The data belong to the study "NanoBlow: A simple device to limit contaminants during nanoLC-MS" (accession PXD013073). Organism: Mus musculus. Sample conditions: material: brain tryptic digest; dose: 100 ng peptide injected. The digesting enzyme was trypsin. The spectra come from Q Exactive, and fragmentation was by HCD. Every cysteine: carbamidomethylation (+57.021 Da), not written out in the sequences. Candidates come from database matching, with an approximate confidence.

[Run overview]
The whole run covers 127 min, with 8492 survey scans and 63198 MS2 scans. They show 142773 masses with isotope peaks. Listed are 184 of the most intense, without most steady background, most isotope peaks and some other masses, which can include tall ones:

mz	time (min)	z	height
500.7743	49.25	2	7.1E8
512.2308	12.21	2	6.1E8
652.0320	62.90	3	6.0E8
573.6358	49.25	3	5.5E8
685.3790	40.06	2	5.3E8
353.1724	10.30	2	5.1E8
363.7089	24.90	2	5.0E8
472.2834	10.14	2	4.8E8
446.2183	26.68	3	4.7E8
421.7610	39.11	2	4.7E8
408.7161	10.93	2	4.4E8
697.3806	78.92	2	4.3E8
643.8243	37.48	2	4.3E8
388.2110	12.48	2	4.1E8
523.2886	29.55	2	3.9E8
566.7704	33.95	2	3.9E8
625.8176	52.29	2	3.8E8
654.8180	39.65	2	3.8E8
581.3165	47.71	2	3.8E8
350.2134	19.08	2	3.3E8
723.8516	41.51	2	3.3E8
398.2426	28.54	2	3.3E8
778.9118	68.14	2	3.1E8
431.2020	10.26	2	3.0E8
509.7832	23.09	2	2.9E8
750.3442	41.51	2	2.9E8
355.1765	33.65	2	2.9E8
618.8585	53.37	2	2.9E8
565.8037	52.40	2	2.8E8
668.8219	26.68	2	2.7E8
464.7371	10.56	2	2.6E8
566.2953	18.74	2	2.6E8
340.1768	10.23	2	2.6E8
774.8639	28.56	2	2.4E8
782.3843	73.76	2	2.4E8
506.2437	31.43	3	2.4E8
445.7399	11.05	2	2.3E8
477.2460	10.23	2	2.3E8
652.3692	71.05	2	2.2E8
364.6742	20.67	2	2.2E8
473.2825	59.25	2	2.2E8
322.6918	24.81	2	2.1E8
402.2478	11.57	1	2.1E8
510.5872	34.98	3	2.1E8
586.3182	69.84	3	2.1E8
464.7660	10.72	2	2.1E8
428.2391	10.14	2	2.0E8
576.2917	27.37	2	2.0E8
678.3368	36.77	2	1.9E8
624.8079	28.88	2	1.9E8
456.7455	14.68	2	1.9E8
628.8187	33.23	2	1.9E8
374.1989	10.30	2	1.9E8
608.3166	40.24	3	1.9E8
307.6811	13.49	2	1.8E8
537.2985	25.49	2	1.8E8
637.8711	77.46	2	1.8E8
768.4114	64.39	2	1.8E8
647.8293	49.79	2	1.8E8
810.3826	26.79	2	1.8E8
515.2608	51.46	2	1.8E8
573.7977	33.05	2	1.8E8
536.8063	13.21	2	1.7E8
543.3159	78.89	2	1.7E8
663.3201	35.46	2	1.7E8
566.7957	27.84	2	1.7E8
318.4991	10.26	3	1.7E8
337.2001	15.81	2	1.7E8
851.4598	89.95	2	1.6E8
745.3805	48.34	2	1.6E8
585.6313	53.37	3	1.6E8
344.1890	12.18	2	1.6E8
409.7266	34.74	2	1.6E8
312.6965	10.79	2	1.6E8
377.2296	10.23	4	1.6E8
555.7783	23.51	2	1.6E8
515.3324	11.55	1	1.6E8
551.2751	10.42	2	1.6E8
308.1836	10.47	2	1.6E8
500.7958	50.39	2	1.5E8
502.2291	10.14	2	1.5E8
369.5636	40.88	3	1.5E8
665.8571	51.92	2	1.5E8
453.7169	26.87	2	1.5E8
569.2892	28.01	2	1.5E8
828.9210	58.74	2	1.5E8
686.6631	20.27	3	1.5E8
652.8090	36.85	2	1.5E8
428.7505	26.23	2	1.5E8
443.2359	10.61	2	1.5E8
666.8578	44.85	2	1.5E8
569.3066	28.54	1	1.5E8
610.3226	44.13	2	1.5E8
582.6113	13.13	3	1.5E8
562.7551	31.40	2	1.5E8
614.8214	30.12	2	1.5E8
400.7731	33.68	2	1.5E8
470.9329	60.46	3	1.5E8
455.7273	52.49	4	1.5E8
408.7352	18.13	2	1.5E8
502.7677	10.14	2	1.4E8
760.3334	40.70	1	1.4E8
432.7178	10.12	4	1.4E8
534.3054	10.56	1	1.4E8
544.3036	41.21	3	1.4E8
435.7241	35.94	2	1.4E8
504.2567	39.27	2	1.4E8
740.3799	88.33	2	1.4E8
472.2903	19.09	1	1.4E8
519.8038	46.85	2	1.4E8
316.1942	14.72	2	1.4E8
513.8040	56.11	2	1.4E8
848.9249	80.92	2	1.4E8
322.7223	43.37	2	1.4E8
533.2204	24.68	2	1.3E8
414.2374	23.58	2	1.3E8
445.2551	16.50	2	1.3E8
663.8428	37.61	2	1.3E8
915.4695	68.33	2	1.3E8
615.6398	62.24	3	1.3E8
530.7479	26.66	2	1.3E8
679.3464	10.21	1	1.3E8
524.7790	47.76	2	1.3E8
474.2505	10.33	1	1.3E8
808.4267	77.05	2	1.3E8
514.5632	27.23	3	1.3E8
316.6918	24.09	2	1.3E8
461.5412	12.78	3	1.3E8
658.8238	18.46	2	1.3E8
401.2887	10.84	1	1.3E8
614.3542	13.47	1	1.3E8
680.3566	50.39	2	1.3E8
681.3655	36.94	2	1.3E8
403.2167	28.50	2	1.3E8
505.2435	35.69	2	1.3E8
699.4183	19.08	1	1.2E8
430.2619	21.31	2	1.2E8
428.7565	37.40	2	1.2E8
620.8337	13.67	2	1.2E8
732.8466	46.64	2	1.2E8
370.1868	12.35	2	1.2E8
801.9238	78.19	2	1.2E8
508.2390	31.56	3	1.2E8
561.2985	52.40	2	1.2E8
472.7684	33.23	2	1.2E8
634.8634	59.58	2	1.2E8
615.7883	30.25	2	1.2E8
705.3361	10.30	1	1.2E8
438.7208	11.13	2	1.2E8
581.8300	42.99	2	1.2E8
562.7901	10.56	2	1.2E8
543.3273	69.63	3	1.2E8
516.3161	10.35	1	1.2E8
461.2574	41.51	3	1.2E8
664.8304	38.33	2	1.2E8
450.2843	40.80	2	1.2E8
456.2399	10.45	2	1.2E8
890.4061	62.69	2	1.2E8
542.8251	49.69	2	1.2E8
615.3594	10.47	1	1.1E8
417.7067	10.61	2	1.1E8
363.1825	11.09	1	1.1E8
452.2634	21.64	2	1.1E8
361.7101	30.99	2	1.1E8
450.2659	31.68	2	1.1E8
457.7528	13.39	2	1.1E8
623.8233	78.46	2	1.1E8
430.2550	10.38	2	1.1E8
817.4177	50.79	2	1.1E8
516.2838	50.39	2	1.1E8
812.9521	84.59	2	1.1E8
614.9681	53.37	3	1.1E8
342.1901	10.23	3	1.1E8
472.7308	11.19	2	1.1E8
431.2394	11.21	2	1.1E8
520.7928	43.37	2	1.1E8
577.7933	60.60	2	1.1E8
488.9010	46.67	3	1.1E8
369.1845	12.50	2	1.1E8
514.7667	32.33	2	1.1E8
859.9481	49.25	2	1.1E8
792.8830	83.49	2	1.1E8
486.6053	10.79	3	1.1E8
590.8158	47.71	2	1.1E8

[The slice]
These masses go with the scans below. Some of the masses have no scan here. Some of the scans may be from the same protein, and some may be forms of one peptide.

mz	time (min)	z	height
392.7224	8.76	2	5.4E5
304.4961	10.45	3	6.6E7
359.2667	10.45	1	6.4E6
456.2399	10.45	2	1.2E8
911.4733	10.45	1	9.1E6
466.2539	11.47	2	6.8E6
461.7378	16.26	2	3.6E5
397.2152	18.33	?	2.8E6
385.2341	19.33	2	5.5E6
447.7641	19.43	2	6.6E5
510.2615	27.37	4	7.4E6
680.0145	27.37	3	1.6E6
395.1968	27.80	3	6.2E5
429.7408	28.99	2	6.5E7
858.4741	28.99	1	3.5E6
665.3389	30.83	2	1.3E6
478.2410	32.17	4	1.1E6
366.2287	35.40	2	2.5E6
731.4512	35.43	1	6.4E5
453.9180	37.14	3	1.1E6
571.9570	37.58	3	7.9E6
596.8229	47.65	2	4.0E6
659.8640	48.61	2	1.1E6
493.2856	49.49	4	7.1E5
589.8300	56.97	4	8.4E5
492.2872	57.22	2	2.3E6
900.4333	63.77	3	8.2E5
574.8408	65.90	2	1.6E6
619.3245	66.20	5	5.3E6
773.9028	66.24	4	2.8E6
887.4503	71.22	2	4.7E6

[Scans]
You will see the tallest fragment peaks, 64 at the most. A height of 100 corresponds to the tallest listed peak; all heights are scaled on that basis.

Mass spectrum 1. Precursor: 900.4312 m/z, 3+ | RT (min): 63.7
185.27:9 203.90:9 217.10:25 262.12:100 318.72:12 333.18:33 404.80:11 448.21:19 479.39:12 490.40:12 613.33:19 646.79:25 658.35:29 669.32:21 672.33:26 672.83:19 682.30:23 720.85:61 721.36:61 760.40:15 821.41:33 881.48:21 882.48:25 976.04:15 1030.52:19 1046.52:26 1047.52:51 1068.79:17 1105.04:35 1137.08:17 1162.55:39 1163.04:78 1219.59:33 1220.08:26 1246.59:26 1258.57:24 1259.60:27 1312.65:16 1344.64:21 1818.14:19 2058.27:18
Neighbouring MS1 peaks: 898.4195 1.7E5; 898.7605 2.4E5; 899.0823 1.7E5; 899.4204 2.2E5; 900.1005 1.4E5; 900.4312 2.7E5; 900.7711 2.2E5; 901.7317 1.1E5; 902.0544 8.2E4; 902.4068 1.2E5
Peak annotations: y3 = 333.18, y4 = 448.21, y6 = 658.35, y7 = 821.41, y12 = 1344.64, y12^2+ = 672.83, y13^2+ = 721.36, y21^2+ = 1163.04, y22^2+ = 1219.59, b2 = 262.12, b11 = 1258.57, b12-H2O^2+ = 669.32
Potential peptides:
1) FNIDGNNERPTPPPN[Deamidated]VDYPLDGEK, probability 55%
2) FNIDGNNERPTPPPNVDYPLDGEK picked at isotope +1, probability 20%
3) none of these, probability 25%
Protein: Actin-related protein 10 (Actr10, Q9QZB7), if the peptide is right

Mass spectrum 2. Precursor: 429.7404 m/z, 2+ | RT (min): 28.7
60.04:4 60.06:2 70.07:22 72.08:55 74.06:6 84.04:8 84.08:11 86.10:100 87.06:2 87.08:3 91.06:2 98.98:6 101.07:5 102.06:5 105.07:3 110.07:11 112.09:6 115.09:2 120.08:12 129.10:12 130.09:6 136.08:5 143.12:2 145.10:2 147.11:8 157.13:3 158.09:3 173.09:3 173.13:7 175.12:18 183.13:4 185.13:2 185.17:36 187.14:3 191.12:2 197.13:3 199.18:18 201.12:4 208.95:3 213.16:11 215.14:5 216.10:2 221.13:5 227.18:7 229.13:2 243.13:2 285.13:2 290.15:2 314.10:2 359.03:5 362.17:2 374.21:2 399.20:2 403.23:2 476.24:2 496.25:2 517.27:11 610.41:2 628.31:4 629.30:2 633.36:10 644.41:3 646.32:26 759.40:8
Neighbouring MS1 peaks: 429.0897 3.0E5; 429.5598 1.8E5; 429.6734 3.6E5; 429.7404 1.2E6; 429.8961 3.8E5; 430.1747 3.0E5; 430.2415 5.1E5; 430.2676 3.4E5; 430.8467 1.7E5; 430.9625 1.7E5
Peak annotations: y1 = 175.12, y2 = 290.15, y3 = 403.23, y4 = 517.27, y5 = 646.32, y6 = 759.40, b2 = 213.16, y1-NH3 = 158.09, y5-H2O = 628.31, a2 = 185.17, int. LE-CO = 215.14, int. LE = 243.13, immonium V = 72.08, immonium E-H2O = 84.04, immonium L/I = 86.10, immonium N = 87.06, immonium E = 102.06, immonium R-NH3 = 112.09
Potential peptides:
1) VLENLDR, probability 99%
Protein: BRI3-binding protein (Bri3bp, Q8BXV2)

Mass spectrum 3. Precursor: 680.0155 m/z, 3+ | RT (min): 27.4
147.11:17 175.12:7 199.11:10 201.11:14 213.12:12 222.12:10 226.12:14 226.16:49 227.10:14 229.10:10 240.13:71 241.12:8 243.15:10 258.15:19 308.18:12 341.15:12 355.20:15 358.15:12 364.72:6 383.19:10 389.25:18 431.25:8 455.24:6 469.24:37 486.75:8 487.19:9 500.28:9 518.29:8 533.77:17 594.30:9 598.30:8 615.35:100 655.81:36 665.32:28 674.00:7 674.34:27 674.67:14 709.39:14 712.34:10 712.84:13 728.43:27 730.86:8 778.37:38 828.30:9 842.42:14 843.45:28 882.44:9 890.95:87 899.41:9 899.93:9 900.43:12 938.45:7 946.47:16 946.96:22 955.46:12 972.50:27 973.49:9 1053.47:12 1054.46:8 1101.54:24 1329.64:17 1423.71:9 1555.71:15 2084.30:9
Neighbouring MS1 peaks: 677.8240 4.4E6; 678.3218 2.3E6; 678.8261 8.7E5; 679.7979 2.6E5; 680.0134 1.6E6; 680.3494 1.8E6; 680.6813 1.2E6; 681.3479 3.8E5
Peak annotations: y1 = 147.11, y3 = 389.25, y4 = 518.29, y5 = 615.35, y5^2+ = 308.18, y6 = 728.43, y6^2+ = 364.72, y7 = 843.45, y8 = 972.50, y8^2+ = 486.75, y9 = 1101.54, y11 = 1329.64, y11^2+ = 665.32, y13 = 1555.71, y13^2+ = 778.37, y14^2+ = 842.42, y15^2+ = 890.95, y15^3+ = 594.30, y16^2+ = 955.46, b2 = 258.15, b3 = 355.20, b6 = 709.39, b8^2+ = 469.24, b9^2+ = 533.77, b11^2+ = 655.81, b12^2+ = 712.34, b16^2+ = 946.47, y4-H2O = 500.28, y15-NH3^2+ = 882.44, y16-NH3^2+ = 946.96, b2-H2O = 240.13, b2-NH3 = 241.12, precursor-H2O^3+ = 674.00, precursor-NH3^3+ = 674.34, int. EP-CO = 199.11, int. PM-CO = 201.11, int. PK = 226.16, int. EP = 227.10, int. PM = 229.10, int. NK = 243.15, int. PEN = 341.15, int. EPM = 358.15, b12^2+ isotope = 712.84
Potential peptides:
1) KEPKPEPMEEDLPENKK, probability 99%
Protein: Stress-induced-phosphoprotein 1 (Stip1, Q60864)

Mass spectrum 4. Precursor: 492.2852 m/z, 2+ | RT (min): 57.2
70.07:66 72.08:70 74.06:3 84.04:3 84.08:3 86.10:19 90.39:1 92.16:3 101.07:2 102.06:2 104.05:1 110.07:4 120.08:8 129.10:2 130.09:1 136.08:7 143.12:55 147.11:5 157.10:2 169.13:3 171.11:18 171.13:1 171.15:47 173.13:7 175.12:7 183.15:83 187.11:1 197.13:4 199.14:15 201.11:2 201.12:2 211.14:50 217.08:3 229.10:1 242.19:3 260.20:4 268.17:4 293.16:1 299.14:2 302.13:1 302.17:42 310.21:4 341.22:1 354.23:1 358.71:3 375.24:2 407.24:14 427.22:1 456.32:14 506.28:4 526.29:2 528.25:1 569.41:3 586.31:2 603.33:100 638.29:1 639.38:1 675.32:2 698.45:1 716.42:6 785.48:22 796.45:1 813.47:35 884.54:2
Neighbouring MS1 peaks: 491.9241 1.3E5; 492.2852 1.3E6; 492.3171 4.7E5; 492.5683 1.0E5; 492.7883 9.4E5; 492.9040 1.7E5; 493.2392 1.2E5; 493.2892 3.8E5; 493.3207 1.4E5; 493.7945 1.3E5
Peak annotations: y1 = 175.12, y3 = 375.24, y4 = 506.28, y5 = 603.33, y5^2+ = 302.17, y6 = 716.42, y6^2+ = 358.71, y7 = 813.47, y7^2+ = 407.24, b2 = 171.11, b3 = 268.17, y5-NH3 = 586.31, y5-H2O^2+ = 293.16, a2 = 143.12, int. VP-CO = 169.13, int. TV-CO = 173.13, int. PL-CO = 183.15, int. VP = 197.13, int. PM-CO = 201.11, int. TV = 201.12, int. PL = 211.14, int. PM = 229.10, int. VPL = 310.21, immonium P = 70.07, immonium V = 72.08, immonium T = 74.06, immonium L/I = 86.10, immonium M = 104.05
Potential peptides:
1) AVPLPMTVR, probability 90%
Protein: Phytanoyl-CoA hydroxylase-interacting protein-like (Phyhipl, Q8BGT8) (or a close relative)

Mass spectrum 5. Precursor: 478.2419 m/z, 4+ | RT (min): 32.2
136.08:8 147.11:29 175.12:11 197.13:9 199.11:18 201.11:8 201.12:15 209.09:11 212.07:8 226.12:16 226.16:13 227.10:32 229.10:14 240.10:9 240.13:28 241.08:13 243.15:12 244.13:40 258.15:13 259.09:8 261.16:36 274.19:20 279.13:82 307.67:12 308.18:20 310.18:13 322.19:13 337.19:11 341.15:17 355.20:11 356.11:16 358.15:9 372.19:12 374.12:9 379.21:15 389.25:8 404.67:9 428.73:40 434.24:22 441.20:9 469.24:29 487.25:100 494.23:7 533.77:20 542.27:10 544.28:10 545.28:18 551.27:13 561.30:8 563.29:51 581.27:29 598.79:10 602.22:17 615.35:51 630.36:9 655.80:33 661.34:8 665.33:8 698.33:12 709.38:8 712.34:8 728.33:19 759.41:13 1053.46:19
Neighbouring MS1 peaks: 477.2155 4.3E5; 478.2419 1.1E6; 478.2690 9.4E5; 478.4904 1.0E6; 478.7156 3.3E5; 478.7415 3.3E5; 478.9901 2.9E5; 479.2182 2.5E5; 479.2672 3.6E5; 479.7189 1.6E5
Relative to scan 3, the neutral mass is about 128.09 Da lighter. Recurring here: scan 3's b2, b3, b6, b8^2+, b9^2+, b11^2+, b12^2+ and y1. Shifted by that mass, divided by the ion's charge: that scan's y5 to 487.25 (y4 here), y5^2+ to 244.13 (y4^2+ here).
Peak annotations: y1 = 147.11, y2 = 261.16, y4 = 487.25, y4^2+ = 244.13, b2 = 258.15, b3 = 355.20, b6 = 709.38, b8^2+ = 469.24, b9^2+ = 533.77, b11^2+ = 655.80, b12^2+ = 712.34, y2-H2O = 243.15, y3-H2O = 372.19, b2-H2O = 240.13, b3-H2O = 337.19, int. PEN = 341.15, int. EED-H2O = 356.11, int. EPM = 358.15, int. EED = 374.12, int. PMEED = 602.22
Potential peptides:
1) KEPKPEPMEEDLPENK, probability 99%
Protein: Stress-induced-phosphoprotein 1 (Stip1, Q60864)

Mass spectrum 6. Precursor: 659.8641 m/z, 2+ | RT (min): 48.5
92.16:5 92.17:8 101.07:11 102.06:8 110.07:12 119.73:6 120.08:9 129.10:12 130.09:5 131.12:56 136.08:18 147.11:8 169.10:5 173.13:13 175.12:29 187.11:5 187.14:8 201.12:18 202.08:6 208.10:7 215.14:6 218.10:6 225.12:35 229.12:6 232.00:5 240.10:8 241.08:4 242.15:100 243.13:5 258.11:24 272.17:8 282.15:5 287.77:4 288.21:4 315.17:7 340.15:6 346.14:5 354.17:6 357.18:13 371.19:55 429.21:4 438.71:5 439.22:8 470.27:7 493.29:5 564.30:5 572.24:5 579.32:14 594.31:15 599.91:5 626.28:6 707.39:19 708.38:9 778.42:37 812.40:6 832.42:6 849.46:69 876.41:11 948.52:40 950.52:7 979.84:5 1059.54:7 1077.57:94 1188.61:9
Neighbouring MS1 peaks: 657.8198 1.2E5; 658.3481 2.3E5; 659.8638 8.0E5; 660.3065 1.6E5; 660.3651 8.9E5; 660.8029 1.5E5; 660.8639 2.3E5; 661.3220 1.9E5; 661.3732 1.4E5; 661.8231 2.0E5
Peak annotations: y1 = 175.12, y2 = 288.21, y5 = 579.32, y6 = 707.39, y7 = 778.42, y8 = 849.46, y9 = 948.52, y10 = 1077.57, b2 = 242.15, b3 = 371.19, b4 = 470.27, y11-NH3 = 1188.61, y11-H2O^2+ = 594.31, b2-NH3 = 225.12, b3-NH3 = 354.17, int. EV-CO = 201.12, int. EV = 229.12, int. QE-H2O = 240.10, int. QE = 258.11, int. QEV = 357.18, immonium Q = 101.07, immonium E = 102.06, immonium F = 120.08
Potential peptides:
1) IQEVAAQSGFIR, probability 99%
Protein: Long-chain-fatty-acid--CoA ligase ACSBG1 (Acsbg1, Q99PU5)

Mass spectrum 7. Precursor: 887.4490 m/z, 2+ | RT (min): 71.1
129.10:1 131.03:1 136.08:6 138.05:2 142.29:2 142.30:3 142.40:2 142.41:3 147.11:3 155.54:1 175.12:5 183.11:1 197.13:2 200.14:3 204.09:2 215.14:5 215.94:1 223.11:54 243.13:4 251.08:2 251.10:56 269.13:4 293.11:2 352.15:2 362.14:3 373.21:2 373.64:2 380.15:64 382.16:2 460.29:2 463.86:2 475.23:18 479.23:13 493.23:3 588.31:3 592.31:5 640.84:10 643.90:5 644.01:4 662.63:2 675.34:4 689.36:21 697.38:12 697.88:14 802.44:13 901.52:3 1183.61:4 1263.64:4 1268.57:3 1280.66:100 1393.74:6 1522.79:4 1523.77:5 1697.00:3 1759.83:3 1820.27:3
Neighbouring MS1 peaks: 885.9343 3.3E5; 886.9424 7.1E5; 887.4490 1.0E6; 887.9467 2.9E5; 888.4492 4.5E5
Peak annotations: nothing assigned
Potential peptides: unknown

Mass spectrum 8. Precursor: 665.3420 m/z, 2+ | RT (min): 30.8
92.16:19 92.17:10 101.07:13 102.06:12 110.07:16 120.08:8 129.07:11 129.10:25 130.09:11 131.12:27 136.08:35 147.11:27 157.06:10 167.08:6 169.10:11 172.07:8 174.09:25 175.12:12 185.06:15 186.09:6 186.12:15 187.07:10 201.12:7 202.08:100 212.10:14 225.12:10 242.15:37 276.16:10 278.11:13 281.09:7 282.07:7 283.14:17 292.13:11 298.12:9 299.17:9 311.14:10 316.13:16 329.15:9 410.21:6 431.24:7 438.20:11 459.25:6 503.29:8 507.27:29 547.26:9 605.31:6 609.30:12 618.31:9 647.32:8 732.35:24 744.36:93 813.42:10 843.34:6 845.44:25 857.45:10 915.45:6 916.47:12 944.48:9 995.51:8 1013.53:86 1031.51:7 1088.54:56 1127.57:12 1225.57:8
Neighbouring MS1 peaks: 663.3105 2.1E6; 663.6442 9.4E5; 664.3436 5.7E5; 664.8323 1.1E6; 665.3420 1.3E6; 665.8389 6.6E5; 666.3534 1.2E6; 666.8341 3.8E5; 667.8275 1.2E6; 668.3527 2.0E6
Peak annotations: y1 = 175.12, y4 = 431.24, y7 = 744.36, y8 = 857.45, y9 = 944.48, y10 = 1031.51, y11 = 1088.54, b2 = 242.15, b3 = 299.17, b2-NH3 = 225.12, immonium Q = 101.07, immonium E = 102.06
Potential peptides:
1) LQGSSLPSEAANR, probability 99%
Protein: Trafficking protein particle complex subunit 9 (Trappc9, Q3U0M1)

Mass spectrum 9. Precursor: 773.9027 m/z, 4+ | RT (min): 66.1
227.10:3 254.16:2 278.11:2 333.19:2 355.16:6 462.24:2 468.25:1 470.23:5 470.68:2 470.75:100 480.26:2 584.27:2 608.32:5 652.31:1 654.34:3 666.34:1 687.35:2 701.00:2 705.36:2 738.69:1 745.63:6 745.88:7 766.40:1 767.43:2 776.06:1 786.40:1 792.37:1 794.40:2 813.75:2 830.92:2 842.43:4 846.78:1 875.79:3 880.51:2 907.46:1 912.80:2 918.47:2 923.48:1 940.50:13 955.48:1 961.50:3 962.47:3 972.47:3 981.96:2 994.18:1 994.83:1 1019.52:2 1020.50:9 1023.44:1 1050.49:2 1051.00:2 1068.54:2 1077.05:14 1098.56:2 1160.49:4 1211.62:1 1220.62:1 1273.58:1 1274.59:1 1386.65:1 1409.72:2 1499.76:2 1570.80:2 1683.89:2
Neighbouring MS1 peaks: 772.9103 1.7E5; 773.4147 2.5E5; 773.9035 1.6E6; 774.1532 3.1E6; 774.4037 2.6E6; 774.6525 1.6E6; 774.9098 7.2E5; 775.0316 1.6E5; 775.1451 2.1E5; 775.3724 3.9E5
Peak annotations: y2 = 333.19, y5 = 687.35, y7 = 940.50, y7^2+ = 470.75, y10 = 1211.62, y12 = 1409.72, y12^2+ = 705.36, y14^2+ = 830.92, y17^2+ = 981.96, y18^2+ = 1050.49, y20^3+ = 776.06, y21^3+ = 813.75, y22^3+ = 846.78, y23^3+ = 875.79, y24^3+ = 918.47, y25^3+ = 961.50, y26^4+ = 745.63, b4 = 468.25, b6 = 654.34, b7 = 767.43, b8 = 880.51, b15 = 1683.89, b15^2+ = 842.43, b19^2+ = 1019.52, b20^2+ = 1077.05, y7-NH3 = 923.48, y7-NH3^2+ = 462.24, b20-NH3^2+ = 1068.54, int. PE = 227.10, int. PR = 254.16, int. PEQ = 355.16, int. PTGVD = 470.23, int. PRPE = 480.26, int. PRPEQ = 608.32, int. PRPEQW = 794.40, y26^4+ isotope = 745.88
Potential peptides:
1) IPEQSVLLLHACAHNPTGVDPRPEQWK, probability 99%
Protein: Aspartate aminotransferase, mitochondrial (Got2, P05202)

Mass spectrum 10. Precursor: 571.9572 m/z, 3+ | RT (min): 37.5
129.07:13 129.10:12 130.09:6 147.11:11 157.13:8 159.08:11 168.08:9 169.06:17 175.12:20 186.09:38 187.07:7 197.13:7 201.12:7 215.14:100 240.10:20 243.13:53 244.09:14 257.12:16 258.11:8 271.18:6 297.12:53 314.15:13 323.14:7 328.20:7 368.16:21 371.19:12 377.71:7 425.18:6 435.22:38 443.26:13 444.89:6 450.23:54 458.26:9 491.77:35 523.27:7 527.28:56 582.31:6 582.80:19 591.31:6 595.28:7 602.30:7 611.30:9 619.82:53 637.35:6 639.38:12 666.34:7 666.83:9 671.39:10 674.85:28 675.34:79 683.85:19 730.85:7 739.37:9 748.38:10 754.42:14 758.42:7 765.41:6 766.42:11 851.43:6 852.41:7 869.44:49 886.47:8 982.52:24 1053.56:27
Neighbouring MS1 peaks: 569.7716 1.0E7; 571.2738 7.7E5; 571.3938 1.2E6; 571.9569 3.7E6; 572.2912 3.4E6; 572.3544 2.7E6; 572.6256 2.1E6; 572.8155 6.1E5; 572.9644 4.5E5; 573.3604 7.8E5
Peak annotations: y1 = 147.11, b2 = 187.07, b8 = 754.42, b9 = 869.44, b10 = 982.52, y1-H2O = 129.10, y1-NH3 = 130.09, b2-H2O = 169.06, b9-H2O = 851.43, b9-NH3 = 852.41, a2 = 159.08
Potential peptides:
1) GEIVIGGQN[Deamidated]ISMGYFK, probability 30%
2) none of these, probability 70%
Protein: Long-chain-fatty-acid--CoA ligase 4 (Acsl4, Q9QUJ7), if the peptide is right

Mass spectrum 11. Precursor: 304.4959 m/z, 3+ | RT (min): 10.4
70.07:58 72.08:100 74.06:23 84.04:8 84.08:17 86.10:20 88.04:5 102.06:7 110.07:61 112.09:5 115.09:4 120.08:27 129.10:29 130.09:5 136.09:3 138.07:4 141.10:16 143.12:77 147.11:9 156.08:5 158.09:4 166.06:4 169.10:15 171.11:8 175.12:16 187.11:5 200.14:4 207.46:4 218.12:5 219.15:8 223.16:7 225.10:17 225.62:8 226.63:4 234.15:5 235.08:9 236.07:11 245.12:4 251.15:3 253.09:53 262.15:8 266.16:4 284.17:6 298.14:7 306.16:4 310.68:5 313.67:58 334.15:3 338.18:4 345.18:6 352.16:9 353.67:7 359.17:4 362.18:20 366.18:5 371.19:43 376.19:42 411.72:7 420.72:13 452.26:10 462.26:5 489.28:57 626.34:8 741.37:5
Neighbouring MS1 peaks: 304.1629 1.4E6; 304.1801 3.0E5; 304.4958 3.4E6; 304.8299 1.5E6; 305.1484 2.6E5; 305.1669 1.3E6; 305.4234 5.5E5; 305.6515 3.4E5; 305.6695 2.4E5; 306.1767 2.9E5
Peak annotations: y1 = 175.12, y2 = 262.15, y3 = 376.19, y4 = 489.28, y5 = 626.34, y5^2+ = 313.67, y6 = 741.37, y6^2+ = 371.19, y7^2+ = 420.72, b2 = 171.11, y1-NH3 = 158.09, y2-NH3 = 245.12, y3-NH3 = 359.17, y6-H2O^2+ = 362.18, y7-H2O^2+ = 411.72, a2 = 143.12, int. HI-CO = 223.16, int. DH-CO = 225.10, int. HI = 251.15, int. DH = 253.09, int. VDH = 352.16, int. DHI = 366.18, immonium V = 72.08, immonium L/I = 86.10, immonium D = 88.04, immonium H = 110.07, immonium R-NH3 = 112.09
Potential peptides:
1) AVDHINSR, probability 99%
Protein: Gamma-enolase (Eno2, P17183)

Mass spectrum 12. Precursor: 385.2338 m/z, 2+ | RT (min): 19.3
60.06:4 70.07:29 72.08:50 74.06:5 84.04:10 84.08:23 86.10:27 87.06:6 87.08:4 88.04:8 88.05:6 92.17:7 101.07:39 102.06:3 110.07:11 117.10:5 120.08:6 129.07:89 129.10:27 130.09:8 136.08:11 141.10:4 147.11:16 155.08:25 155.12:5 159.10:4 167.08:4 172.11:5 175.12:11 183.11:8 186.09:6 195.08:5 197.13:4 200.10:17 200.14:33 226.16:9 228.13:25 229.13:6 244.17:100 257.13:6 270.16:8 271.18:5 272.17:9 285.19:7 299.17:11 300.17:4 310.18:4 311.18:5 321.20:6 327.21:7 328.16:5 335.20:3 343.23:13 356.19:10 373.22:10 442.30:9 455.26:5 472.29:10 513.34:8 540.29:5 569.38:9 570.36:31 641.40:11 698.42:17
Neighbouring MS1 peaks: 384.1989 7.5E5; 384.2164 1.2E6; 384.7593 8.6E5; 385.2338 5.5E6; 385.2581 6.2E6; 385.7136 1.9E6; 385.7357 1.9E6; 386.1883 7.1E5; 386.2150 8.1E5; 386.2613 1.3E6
Peak annotations: y1 = 147.11, y2 = 244.17, y3 = 343.23, y4 = 442.30, y5 = 513.34, y6 = 570.36, y7 = 641.40, y7^2+ = 321.20, y8 = 698.42, b2 = 129.07, b3 = 200.10, b4 = 257.13, b5 = 328.16, y1-H2O = 129.10, y1-NH3 = 130.09, y2-H2O = 226.16, a2 = 101.07, a3 = 172.11, a4 = 229.13, int. GAG = 186.09, int. VP = 197.13, int. GAV = 228.13, int. AGAV = 299.17, int. GAVV = 327.21, immonium P = 70.07, immonium V = 72.08, immonium K-NH3 = 84.08
Potential peptides:
1) AGAGAVVPK, probability 99%
Protein: NADH dehydrogenase [ubiquinone] iron-sulfur protein 7, mitochondrial (Ndufs7, Q9DC70)

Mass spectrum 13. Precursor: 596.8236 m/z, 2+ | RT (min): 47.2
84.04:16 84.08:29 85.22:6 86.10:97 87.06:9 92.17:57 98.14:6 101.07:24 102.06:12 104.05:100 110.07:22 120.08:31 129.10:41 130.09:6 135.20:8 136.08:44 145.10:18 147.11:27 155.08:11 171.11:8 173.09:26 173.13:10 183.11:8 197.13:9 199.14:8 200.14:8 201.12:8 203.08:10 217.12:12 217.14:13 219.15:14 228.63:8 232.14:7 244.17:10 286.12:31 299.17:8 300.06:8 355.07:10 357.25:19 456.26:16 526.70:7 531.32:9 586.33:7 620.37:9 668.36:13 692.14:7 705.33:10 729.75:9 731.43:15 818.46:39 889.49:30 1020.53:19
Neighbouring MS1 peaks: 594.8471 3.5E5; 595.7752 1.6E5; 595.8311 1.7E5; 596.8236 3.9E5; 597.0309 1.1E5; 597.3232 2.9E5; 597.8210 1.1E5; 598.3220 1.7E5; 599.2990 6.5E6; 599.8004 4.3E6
Peak annotations: y1 = 147.11, y3 = 357.25, y5 = 531.32, y7 = 731.43, y8 = 818.46, y9 = 889.49, y10 = 1020.53, b2 = 173.09, y1-H2O = 129.10, y1-NH3 = 130.09, b2-H2O = 155.08, b3-H2O = 286.12, a2 = 145.10, int. SL-CO = 173.13, int. SL-H2O = 183.11, int. SL = 201.12, int. MA = 203.08, immonium K-NH3 = 84.08, immonium L/I = 86.10, immonium M = 104.05
Potential peptides:
1) ATMASSLSSPLK, probability 99%
Protein: 480-kDa ankyrinG (Ank3, W6PPR4)

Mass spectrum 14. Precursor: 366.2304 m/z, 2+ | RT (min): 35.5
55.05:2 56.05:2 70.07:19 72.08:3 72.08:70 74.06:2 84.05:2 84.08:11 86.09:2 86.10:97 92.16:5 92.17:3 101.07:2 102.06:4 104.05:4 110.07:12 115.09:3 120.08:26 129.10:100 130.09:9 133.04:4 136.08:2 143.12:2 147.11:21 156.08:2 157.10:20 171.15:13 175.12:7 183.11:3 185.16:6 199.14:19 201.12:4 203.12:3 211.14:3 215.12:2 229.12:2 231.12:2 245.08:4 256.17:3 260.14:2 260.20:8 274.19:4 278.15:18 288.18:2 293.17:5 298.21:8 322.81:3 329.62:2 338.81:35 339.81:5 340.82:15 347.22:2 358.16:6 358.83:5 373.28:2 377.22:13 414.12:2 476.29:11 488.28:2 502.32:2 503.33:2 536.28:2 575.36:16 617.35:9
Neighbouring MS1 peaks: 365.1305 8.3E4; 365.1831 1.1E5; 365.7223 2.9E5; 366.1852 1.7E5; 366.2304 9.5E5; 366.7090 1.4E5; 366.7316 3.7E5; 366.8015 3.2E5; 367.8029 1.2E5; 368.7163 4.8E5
Peak annotations: y1 = 147.11, y2 = 278.15, y3 = 377.22, y4 = 476.29, y5 = 575.36, y5^2+ = 288.18, b2 = 157.10, b3 = 256.17, y1-NH3 = 130.09, y2-H2O = 260.14, a2 = 129.10, int. VV-CO = 171.15, int. VV = 199.14, int. VM-CO = 203.12, int. VM = 231.12, int. VVV = 298.21, immonium V = 72.08, immonium K-NH3 = 84.08, immonium M = 104.05
Potential peptides:
1) GVVVVMK, probability 99%
Protein: Large ribosomal subunit protein eL28 (Rpl28, P41105)

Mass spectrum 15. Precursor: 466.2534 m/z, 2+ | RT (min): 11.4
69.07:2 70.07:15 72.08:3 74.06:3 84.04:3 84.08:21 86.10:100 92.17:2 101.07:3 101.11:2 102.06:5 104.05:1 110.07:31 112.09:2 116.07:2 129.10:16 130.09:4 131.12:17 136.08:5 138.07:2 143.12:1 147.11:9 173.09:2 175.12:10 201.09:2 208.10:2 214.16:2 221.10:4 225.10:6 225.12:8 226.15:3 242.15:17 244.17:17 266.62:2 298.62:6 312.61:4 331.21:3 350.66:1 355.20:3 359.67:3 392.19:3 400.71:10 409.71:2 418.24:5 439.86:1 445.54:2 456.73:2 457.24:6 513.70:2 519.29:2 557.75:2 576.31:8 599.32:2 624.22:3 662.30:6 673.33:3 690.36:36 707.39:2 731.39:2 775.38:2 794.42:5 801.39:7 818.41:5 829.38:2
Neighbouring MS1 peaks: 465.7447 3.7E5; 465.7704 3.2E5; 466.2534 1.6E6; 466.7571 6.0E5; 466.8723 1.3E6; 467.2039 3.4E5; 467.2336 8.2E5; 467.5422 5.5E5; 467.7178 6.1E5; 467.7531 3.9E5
Peak annotations: y1 = 175.12, y3 = 331.21, y4 = 418.24, y5 = 519.29, y6 = 576.31, y7 = 690.36, y8 = 818.41, y8^2+ = 409.71, b2 = 242.15, y7-NH3 = 673.33, y8-NH3 = 801.39, y8-H2O^2+ = 400.71, b2-NH3 = 225.12, a2 = 214.16, immonium V = 72.08, immonium T = 74.06, immonium Q-NH3 = 84.04, immonium L/I = 86.10, immonium Q = 101.07, immonium R-NH3 = 112.09
Potential peptides:
1) IQNGTSGVR, probability 99%
Protein: Heterogeneous nuclear ribonucleoprotein H2 (Hnrnph2, P70333)

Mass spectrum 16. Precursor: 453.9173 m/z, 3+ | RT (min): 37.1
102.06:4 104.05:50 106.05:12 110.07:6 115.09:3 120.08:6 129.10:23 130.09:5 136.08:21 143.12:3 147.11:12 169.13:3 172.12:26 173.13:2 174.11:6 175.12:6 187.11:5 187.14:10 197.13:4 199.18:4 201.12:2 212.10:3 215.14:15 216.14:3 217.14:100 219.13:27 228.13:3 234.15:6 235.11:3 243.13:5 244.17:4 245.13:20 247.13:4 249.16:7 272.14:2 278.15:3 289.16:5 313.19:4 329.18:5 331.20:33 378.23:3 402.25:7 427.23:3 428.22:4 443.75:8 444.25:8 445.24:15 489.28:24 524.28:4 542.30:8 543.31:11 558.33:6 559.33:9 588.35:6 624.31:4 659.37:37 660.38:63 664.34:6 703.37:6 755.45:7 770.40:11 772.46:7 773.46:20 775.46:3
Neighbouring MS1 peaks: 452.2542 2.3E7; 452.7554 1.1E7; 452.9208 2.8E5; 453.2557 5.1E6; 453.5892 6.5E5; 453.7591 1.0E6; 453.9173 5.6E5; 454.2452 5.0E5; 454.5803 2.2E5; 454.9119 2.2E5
Peak annotations: y1 = 175.12, y3 = 402.25, y4 = 489.28, y5 = 588.35, b2 = 201.12, b4 = 329.18, b7 = 542.30, b7-H2O = 524.28, a2 = 173.13, a3 = 244.17, immonium E = 102.06
Potential peptides:
1) TVAGGGVETVSNLR, probability 85%
2) none of these, probability 15%
Protein: Cytoplasmic dynein 2 heavy chain 1 (Dync2h1, Q45VK7)

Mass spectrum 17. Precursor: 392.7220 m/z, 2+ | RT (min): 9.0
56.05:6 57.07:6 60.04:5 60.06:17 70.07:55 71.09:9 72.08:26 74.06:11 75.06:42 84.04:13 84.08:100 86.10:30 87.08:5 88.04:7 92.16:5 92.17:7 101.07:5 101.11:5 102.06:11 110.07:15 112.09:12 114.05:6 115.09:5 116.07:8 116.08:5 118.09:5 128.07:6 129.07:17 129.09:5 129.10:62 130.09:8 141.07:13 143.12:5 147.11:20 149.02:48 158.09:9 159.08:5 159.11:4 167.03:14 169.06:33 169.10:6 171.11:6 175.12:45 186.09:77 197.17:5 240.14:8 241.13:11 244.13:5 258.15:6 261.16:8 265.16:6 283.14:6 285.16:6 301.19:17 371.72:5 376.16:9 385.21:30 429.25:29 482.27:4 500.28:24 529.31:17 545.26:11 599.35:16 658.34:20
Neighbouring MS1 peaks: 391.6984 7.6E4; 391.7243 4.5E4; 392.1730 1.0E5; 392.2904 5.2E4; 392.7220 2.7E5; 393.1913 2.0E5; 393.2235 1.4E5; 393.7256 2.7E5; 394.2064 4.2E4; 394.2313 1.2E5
Peak annotations: y1 = 147.11, y2 = 261.16, y4 = 429.25, y5 = 500.28, y6 = 599.35, b2 = 186.09, b3 = 285.16, y1-H2O = 129.10, y1-NH3 = 130.09, y2-NH3 = 244.13, b2-NH3 = 169.06, a2 = 158.09, int. APA = 240.14, int. PAN = 283.14, immonium P = 70.07, immonium V = 72.08, immonium Q-NH3 = 84.04, immonium K-NH3 = 84.08, immonium Q = 101.07, immonium K = 101.11
Potential peptides:
1) GQVAPANK, probability 99%
Protein: Synaptopodin (Synpo, Q8CC35)

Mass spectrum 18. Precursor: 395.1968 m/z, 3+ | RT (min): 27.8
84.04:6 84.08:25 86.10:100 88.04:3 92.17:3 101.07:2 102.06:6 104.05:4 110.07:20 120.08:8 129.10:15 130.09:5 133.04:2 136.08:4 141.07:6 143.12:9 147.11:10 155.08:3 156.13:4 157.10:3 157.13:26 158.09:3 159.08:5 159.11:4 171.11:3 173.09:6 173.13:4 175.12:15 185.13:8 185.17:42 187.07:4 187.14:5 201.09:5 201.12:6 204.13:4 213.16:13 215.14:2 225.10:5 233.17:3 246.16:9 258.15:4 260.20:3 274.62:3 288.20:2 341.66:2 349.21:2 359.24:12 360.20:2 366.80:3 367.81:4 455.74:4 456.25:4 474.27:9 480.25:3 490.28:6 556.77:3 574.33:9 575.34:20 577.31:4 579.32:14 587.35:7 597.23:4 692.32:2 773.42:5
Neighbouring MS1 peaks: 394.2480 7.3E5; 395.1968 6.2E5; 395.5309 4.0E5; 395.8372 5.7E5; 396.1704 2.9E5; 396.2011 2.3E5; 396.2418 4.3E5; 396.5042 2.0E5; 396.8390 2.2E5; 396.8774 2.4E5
Peak annotations: y1 = 175.12, y2 = 246.16, y3 = 359.24, y4 = 474.27, y5 = 587.35, y7 = 773.42, y8^2+ = 455.74, y10^2+ = 556.77, b2 = 187.07, b6 = 597.23, y1-NH3 = 158.09, a2 = 159.08, immonium E-H2O = 84.04, immonium L/I = 86.10, immonium D = 88.04, immonium E = 102.06, immonium H = 110.07, y8^2+ isotope = 456.25
Potential peptides:
1) ADSHGELDLAR, probability 99%
Protein: Acyl-coenzyme A thioesterase 1 (Acot1, O55137) (or a close relative)

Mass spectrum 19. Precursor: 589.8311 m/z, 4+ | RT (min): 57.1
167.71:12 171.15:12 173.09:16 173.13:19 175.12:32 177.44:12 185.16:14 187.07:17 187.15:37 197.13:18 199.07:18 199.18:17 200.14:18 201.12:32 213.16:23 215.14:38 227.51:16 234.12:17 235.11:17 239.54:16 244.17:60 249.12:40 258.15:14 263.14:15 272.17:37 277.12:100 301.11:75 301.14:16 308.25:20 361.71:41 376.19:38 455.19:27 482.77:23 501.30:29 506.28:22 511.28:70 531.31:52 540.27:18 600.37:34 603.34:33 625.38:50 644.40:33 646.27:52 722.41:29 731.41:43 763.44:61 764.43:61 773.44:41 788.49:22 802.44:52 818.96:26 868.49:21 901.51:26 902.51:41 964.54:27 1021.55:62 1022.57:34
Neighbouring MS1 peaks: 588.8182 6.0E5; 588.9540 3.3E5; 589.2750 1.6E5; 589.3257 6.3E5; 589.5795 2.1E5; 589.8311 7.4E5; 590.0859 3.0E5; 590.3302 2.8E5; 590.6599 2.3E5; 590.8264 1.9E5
Peak annotations: y1 = 175.12, y2 = 272.17, y5 = 625.38, y8 = 964.54, y8^2+ = 482.77, y9 = 1021.55, y9^2+ = 511.28, b2 = 215.14, b2-H2O = 197.13, a2 = 187.15
Potential peptides:
1) ITAPTHVPLQYIGPNQPQKPR picked at isotope +1, probability 65%
2) ITAPTHVPLQ[Deamidated]YIGPNQPQKPR, probability 20%
3) none of these, probability 15%
Protein: Serine--tRNA ligase, mitochondrial (Sars2, Q9JJL8)

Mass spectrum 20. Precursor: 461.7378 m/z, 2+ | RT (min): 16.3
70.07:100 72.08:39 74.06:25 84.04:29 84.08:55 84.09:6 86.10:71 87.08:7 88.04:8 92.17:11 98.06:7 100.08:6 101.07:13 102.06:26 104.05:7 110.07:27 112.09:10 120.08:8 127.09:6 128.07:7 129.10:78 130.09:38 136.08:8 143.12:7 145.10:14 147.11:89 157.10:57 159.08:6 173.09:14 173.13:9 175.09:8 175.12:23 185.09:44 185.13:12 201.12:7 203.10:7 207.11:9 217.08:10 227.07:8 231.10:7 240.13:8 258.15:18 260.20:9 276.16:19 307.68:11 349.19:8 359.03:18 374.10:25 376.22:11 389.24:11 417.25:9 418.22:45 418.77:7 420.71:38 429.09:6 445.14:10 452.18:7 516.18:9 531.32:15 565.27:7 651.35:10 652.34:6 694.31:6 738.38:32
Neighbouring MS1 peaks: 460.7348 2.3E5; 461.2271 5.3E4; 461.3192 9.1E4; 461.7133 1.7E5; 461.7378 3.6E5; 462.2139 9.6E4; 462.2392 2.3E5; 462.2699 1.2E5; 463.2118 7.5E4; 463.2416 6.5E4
Peak annotations: y1 = 147.11, y3 = 376.22, y5 = 651.35, y6 = 738.38, y7^2+ = 418.22, b2 = 185.09, y1-H2O = 129.10, y1-NH3 = 130.09, y2-NH3 = 258.15, a2 = 157.10, immonium P = 70.07, immonium T = 74.06, immonium Q-NH3 = 84.04, immonium K-NH3 = 84.08, immonium Q = 101.07, immonium F = 120.08
Potential peptides:
1) SPSFQTQK, probability 98%
Protein: WAS/WASL-interacting protein family member 3 (Wipf3, P0C7L0)

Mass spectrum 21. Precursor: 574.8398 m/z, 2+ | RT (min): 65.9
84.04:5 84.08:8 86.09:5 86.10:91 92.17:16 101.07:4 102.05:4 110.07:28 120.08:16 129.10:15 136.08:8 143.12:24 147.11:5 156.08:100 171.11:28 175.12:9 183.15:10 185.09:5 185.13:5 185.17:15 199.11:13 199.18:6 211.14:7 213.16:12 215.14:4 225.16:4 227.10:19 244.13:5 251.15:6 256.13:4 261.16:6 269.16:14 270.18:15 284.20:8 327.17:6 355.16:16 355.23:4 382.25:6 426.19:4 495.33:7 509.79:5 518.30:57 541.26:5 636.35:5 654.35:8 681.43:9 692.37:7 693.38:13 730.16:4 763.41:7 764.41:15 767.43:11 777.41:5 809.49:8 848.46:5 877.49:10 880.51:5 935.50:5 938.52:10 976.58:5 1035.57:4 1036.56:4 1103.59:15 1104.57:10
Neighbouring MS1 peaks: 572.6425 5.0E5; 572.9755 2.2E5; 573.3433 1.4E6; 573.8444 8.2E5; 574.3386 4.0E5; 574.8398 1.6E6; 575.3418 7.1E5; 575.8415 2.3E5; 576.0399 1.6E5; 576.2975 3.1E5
Against scan 9, this peptide measures about 1943.92 Da lighter. Shared peaks include that scan's b6, b7 and b8.
Peak annotations: y1 = 156.08, y2 = 269.16, y3 = 382.25, y4 = 495.33, y6 = 681.43, y7 = 809.49, y8 = 938.52, y9 = 1035.57, y9^2+ = 518.30, b2 = 211.14, b6 = 654.35, b7 = 767.43, b8 = 880.51, y2-H2O = 251.15, b9-NH3 = 976.58, a2 = 183.15, int. VL-CO = 185.17, int. PE-CO = 199.11, int. VL = 213.16, int. PE = 227.10, int. PEQ = 355.16, int. PEQSV = 541.26, immonium E-H2O = 84.04, immonium L/I = 86.10, immonium Q = 101.07, immonium E = 102.05, immonium H = 110.07
Potential peptides:
1) IPEQSVLLLH, probability 99%
Protein: Aspartate aminotransferase, mitochondrial (Got2, P05202)

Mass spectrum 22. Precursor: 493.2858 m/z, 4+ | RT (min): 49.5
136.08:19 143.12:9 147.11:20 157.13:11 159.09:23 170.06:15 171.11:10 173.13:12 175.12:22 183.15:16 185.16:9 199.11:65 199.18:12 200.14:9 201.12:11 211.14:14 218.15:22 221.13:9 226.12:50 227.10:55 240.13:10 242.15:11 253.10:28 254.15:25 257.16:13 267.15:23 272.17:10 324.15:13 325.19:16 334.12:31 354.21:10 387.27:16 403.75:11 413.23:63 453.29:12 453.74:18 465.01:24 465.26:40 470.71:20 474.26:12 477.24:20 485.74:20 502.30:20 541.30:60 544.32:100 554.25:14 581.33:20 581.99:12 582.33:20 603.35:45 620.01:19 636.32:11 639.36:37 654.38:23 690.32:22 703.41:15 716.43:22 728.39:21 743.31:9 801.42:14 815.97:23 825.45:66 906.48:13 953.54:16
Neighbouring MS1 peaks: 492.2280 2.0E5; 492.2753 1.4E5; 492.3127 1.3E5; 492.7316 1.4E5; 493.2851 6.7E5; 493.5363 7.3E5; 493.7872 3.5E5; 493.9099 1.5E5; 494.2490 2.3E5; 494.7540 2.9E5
Peak annotations: y1 = 175.12, y3 = 387.27, y4 = 502.30, y6 = 728.39, y7 = 825.45, y7^2+ = 413.23, y8 = 953.54, y11^2+ = 639.36, y12^2+ = 703.41, y14^2+ = 815.97, y14^3+ = 544.32, y16^4+ = 465.01, b2 = 211.14, y2-NH3 = 257.16, y10-NH3^2+ = 582.33, a2 = 183.15, int. PEP = 324.15, int. PQV = 325.19, int. PQK = 354.21, y16^4+ isotope = 465.26
Potential peptides:
1) LPEPQKPQVKPPEDIVR, probability 99%
Protein: Tight junction protein 1 (Tjp1, P39447)

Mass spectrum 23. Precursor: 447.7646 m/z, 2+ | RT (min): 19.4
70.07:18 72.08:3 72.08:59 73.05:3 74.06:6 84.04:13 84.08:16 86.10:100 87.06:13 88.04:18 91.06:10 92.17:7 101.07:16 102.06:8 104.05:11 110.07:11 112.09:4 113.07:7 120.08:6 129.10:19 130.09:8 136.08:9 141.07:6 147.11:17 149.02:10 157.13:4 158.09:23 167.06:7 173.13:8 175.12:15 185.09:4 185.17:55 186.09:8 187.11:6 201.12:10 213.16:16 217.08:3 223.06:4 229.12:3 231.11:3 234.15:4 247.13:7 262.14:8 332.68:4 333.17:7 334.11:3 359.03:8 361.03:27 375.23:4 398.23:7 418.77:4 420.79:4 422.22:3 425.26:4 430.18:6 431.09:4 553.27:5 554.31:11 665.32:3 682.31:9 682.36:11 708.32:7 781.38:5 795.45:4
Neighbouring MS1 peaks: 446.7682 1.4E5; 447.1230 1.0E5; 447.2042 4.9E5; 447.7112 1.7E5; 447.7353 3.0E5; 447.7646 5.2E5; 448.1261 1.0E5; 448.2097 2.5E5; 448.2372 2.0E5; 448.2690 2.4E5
Peak annotations: y1 = 175.12, y3 = 425.26, y4 = 554.31, y5 = 682.36, y6 = 795.45, y6^2+ = 398.23, b2 = 213.16, y1-NH3 = 158.09, y5-H2O^2+ = 332.68, y5-NH3^2+ = 333.17, a2 = 185.17, immonium V = 72.08, immonium E-H2O = 84.04, immonium L/I = 86.10, immonium Q = 101.07, immonium E = 102.06, immonium H = 110.07, immonium R-NH3 = 112.09
Potential peptides:
1) VLQEIHR, probability 98%
Protein: Inactive dipeptidyl peptidase 10 (Dpp10, Q6NXK7)

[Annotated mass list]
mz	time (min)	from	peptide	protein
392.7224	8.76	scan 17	GQVAPANK	Synpo
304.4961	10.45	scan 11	AVDHINSR	Eno2
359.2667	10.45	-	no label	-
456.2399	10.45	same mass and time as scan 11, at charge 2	AVDHINSR	Eno2
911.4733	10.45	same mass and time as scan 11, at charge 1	AVDHINSR	Eno2
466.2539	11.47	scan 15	IQNGTSGVR	Hnrnph2
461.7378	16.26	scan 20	SPSFQTQK	Wipf3
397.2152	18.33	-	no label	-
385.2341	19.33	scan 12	AGAGAVVPK	Ndufs7
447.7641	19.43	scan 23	VLQEIHR	Dpp10
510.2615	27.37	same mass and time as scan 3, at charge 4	KEPKPEPMEEDLPENKK	Stip1
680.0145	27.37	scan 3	KEPKPEPMEEDLPENKK	Stip1
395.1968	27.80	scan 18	ADSHGELDLAR	Acot1 (or a close relative)
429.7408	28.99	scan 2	VLENLDR	Bri3bp
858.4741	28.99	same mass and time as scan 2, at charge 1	VLENLDR	Bri3bp
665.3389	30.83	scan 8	LQGSSLPSEAANR	Trappc9
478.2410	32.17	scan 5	KEPKPEPMEEDLPENK	Stip1
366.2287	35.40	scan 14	GVVVVMK	Rpl28
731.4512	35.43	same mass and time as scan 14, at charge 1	GVVVVMK	Rpl28
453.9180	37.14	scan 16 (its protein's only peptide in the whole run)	TVAGGGVETVSNLR	Dync2h1 (rests on one peptide)
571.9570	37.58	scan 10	GEIVIGGQN[Deamidated]ISMGYFK (only a guess)	Acsl4, if the peptide is right
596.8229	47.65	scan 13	ATMASSLSSPLK	Ank3
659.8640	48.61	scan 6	IQEVAAQSGFIR	Acsbg1
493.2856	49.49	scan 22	LPEPQKPQVKPPEDIVR	Tjp1
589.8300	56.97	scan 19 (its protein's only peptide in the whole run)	ITAPTHVPLQYIGPNQPQKPR picked at isotope +1 (uncertain)	Sars2 (rests on one peptide)
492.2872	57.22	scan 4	AVPLPMTVR	Phyhipl (or a close relative)
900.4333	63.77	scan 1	FNIDGNNERPTPPPN[Deamidated]VDYPLDGEK (uncertain)	Actr10, if the peptide is right
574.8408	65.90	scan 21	IPEQSVLLLH	Got2
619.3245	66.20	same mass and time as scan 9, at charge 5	IPEQSVLLLHACAHNPTGVDPRPEQWK	Got2
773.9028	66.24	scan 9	IPEQSVLLLHACAHNPTGVDPRPEQWK	Got2
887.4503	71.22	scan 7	no label	-

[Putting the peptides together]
- Scans 3 and 5: 2 peptides of Stress-induced-phosphoprotein 1 (Stip1, Q60864). These scans cover residues 207-223 of its 543 residues.
- Scans 9 and 21: 2 peptides of Aspartate aminotransferase, mitochondrial (Got2, P05202). These scans cover residues 201-227 of its 430 residues.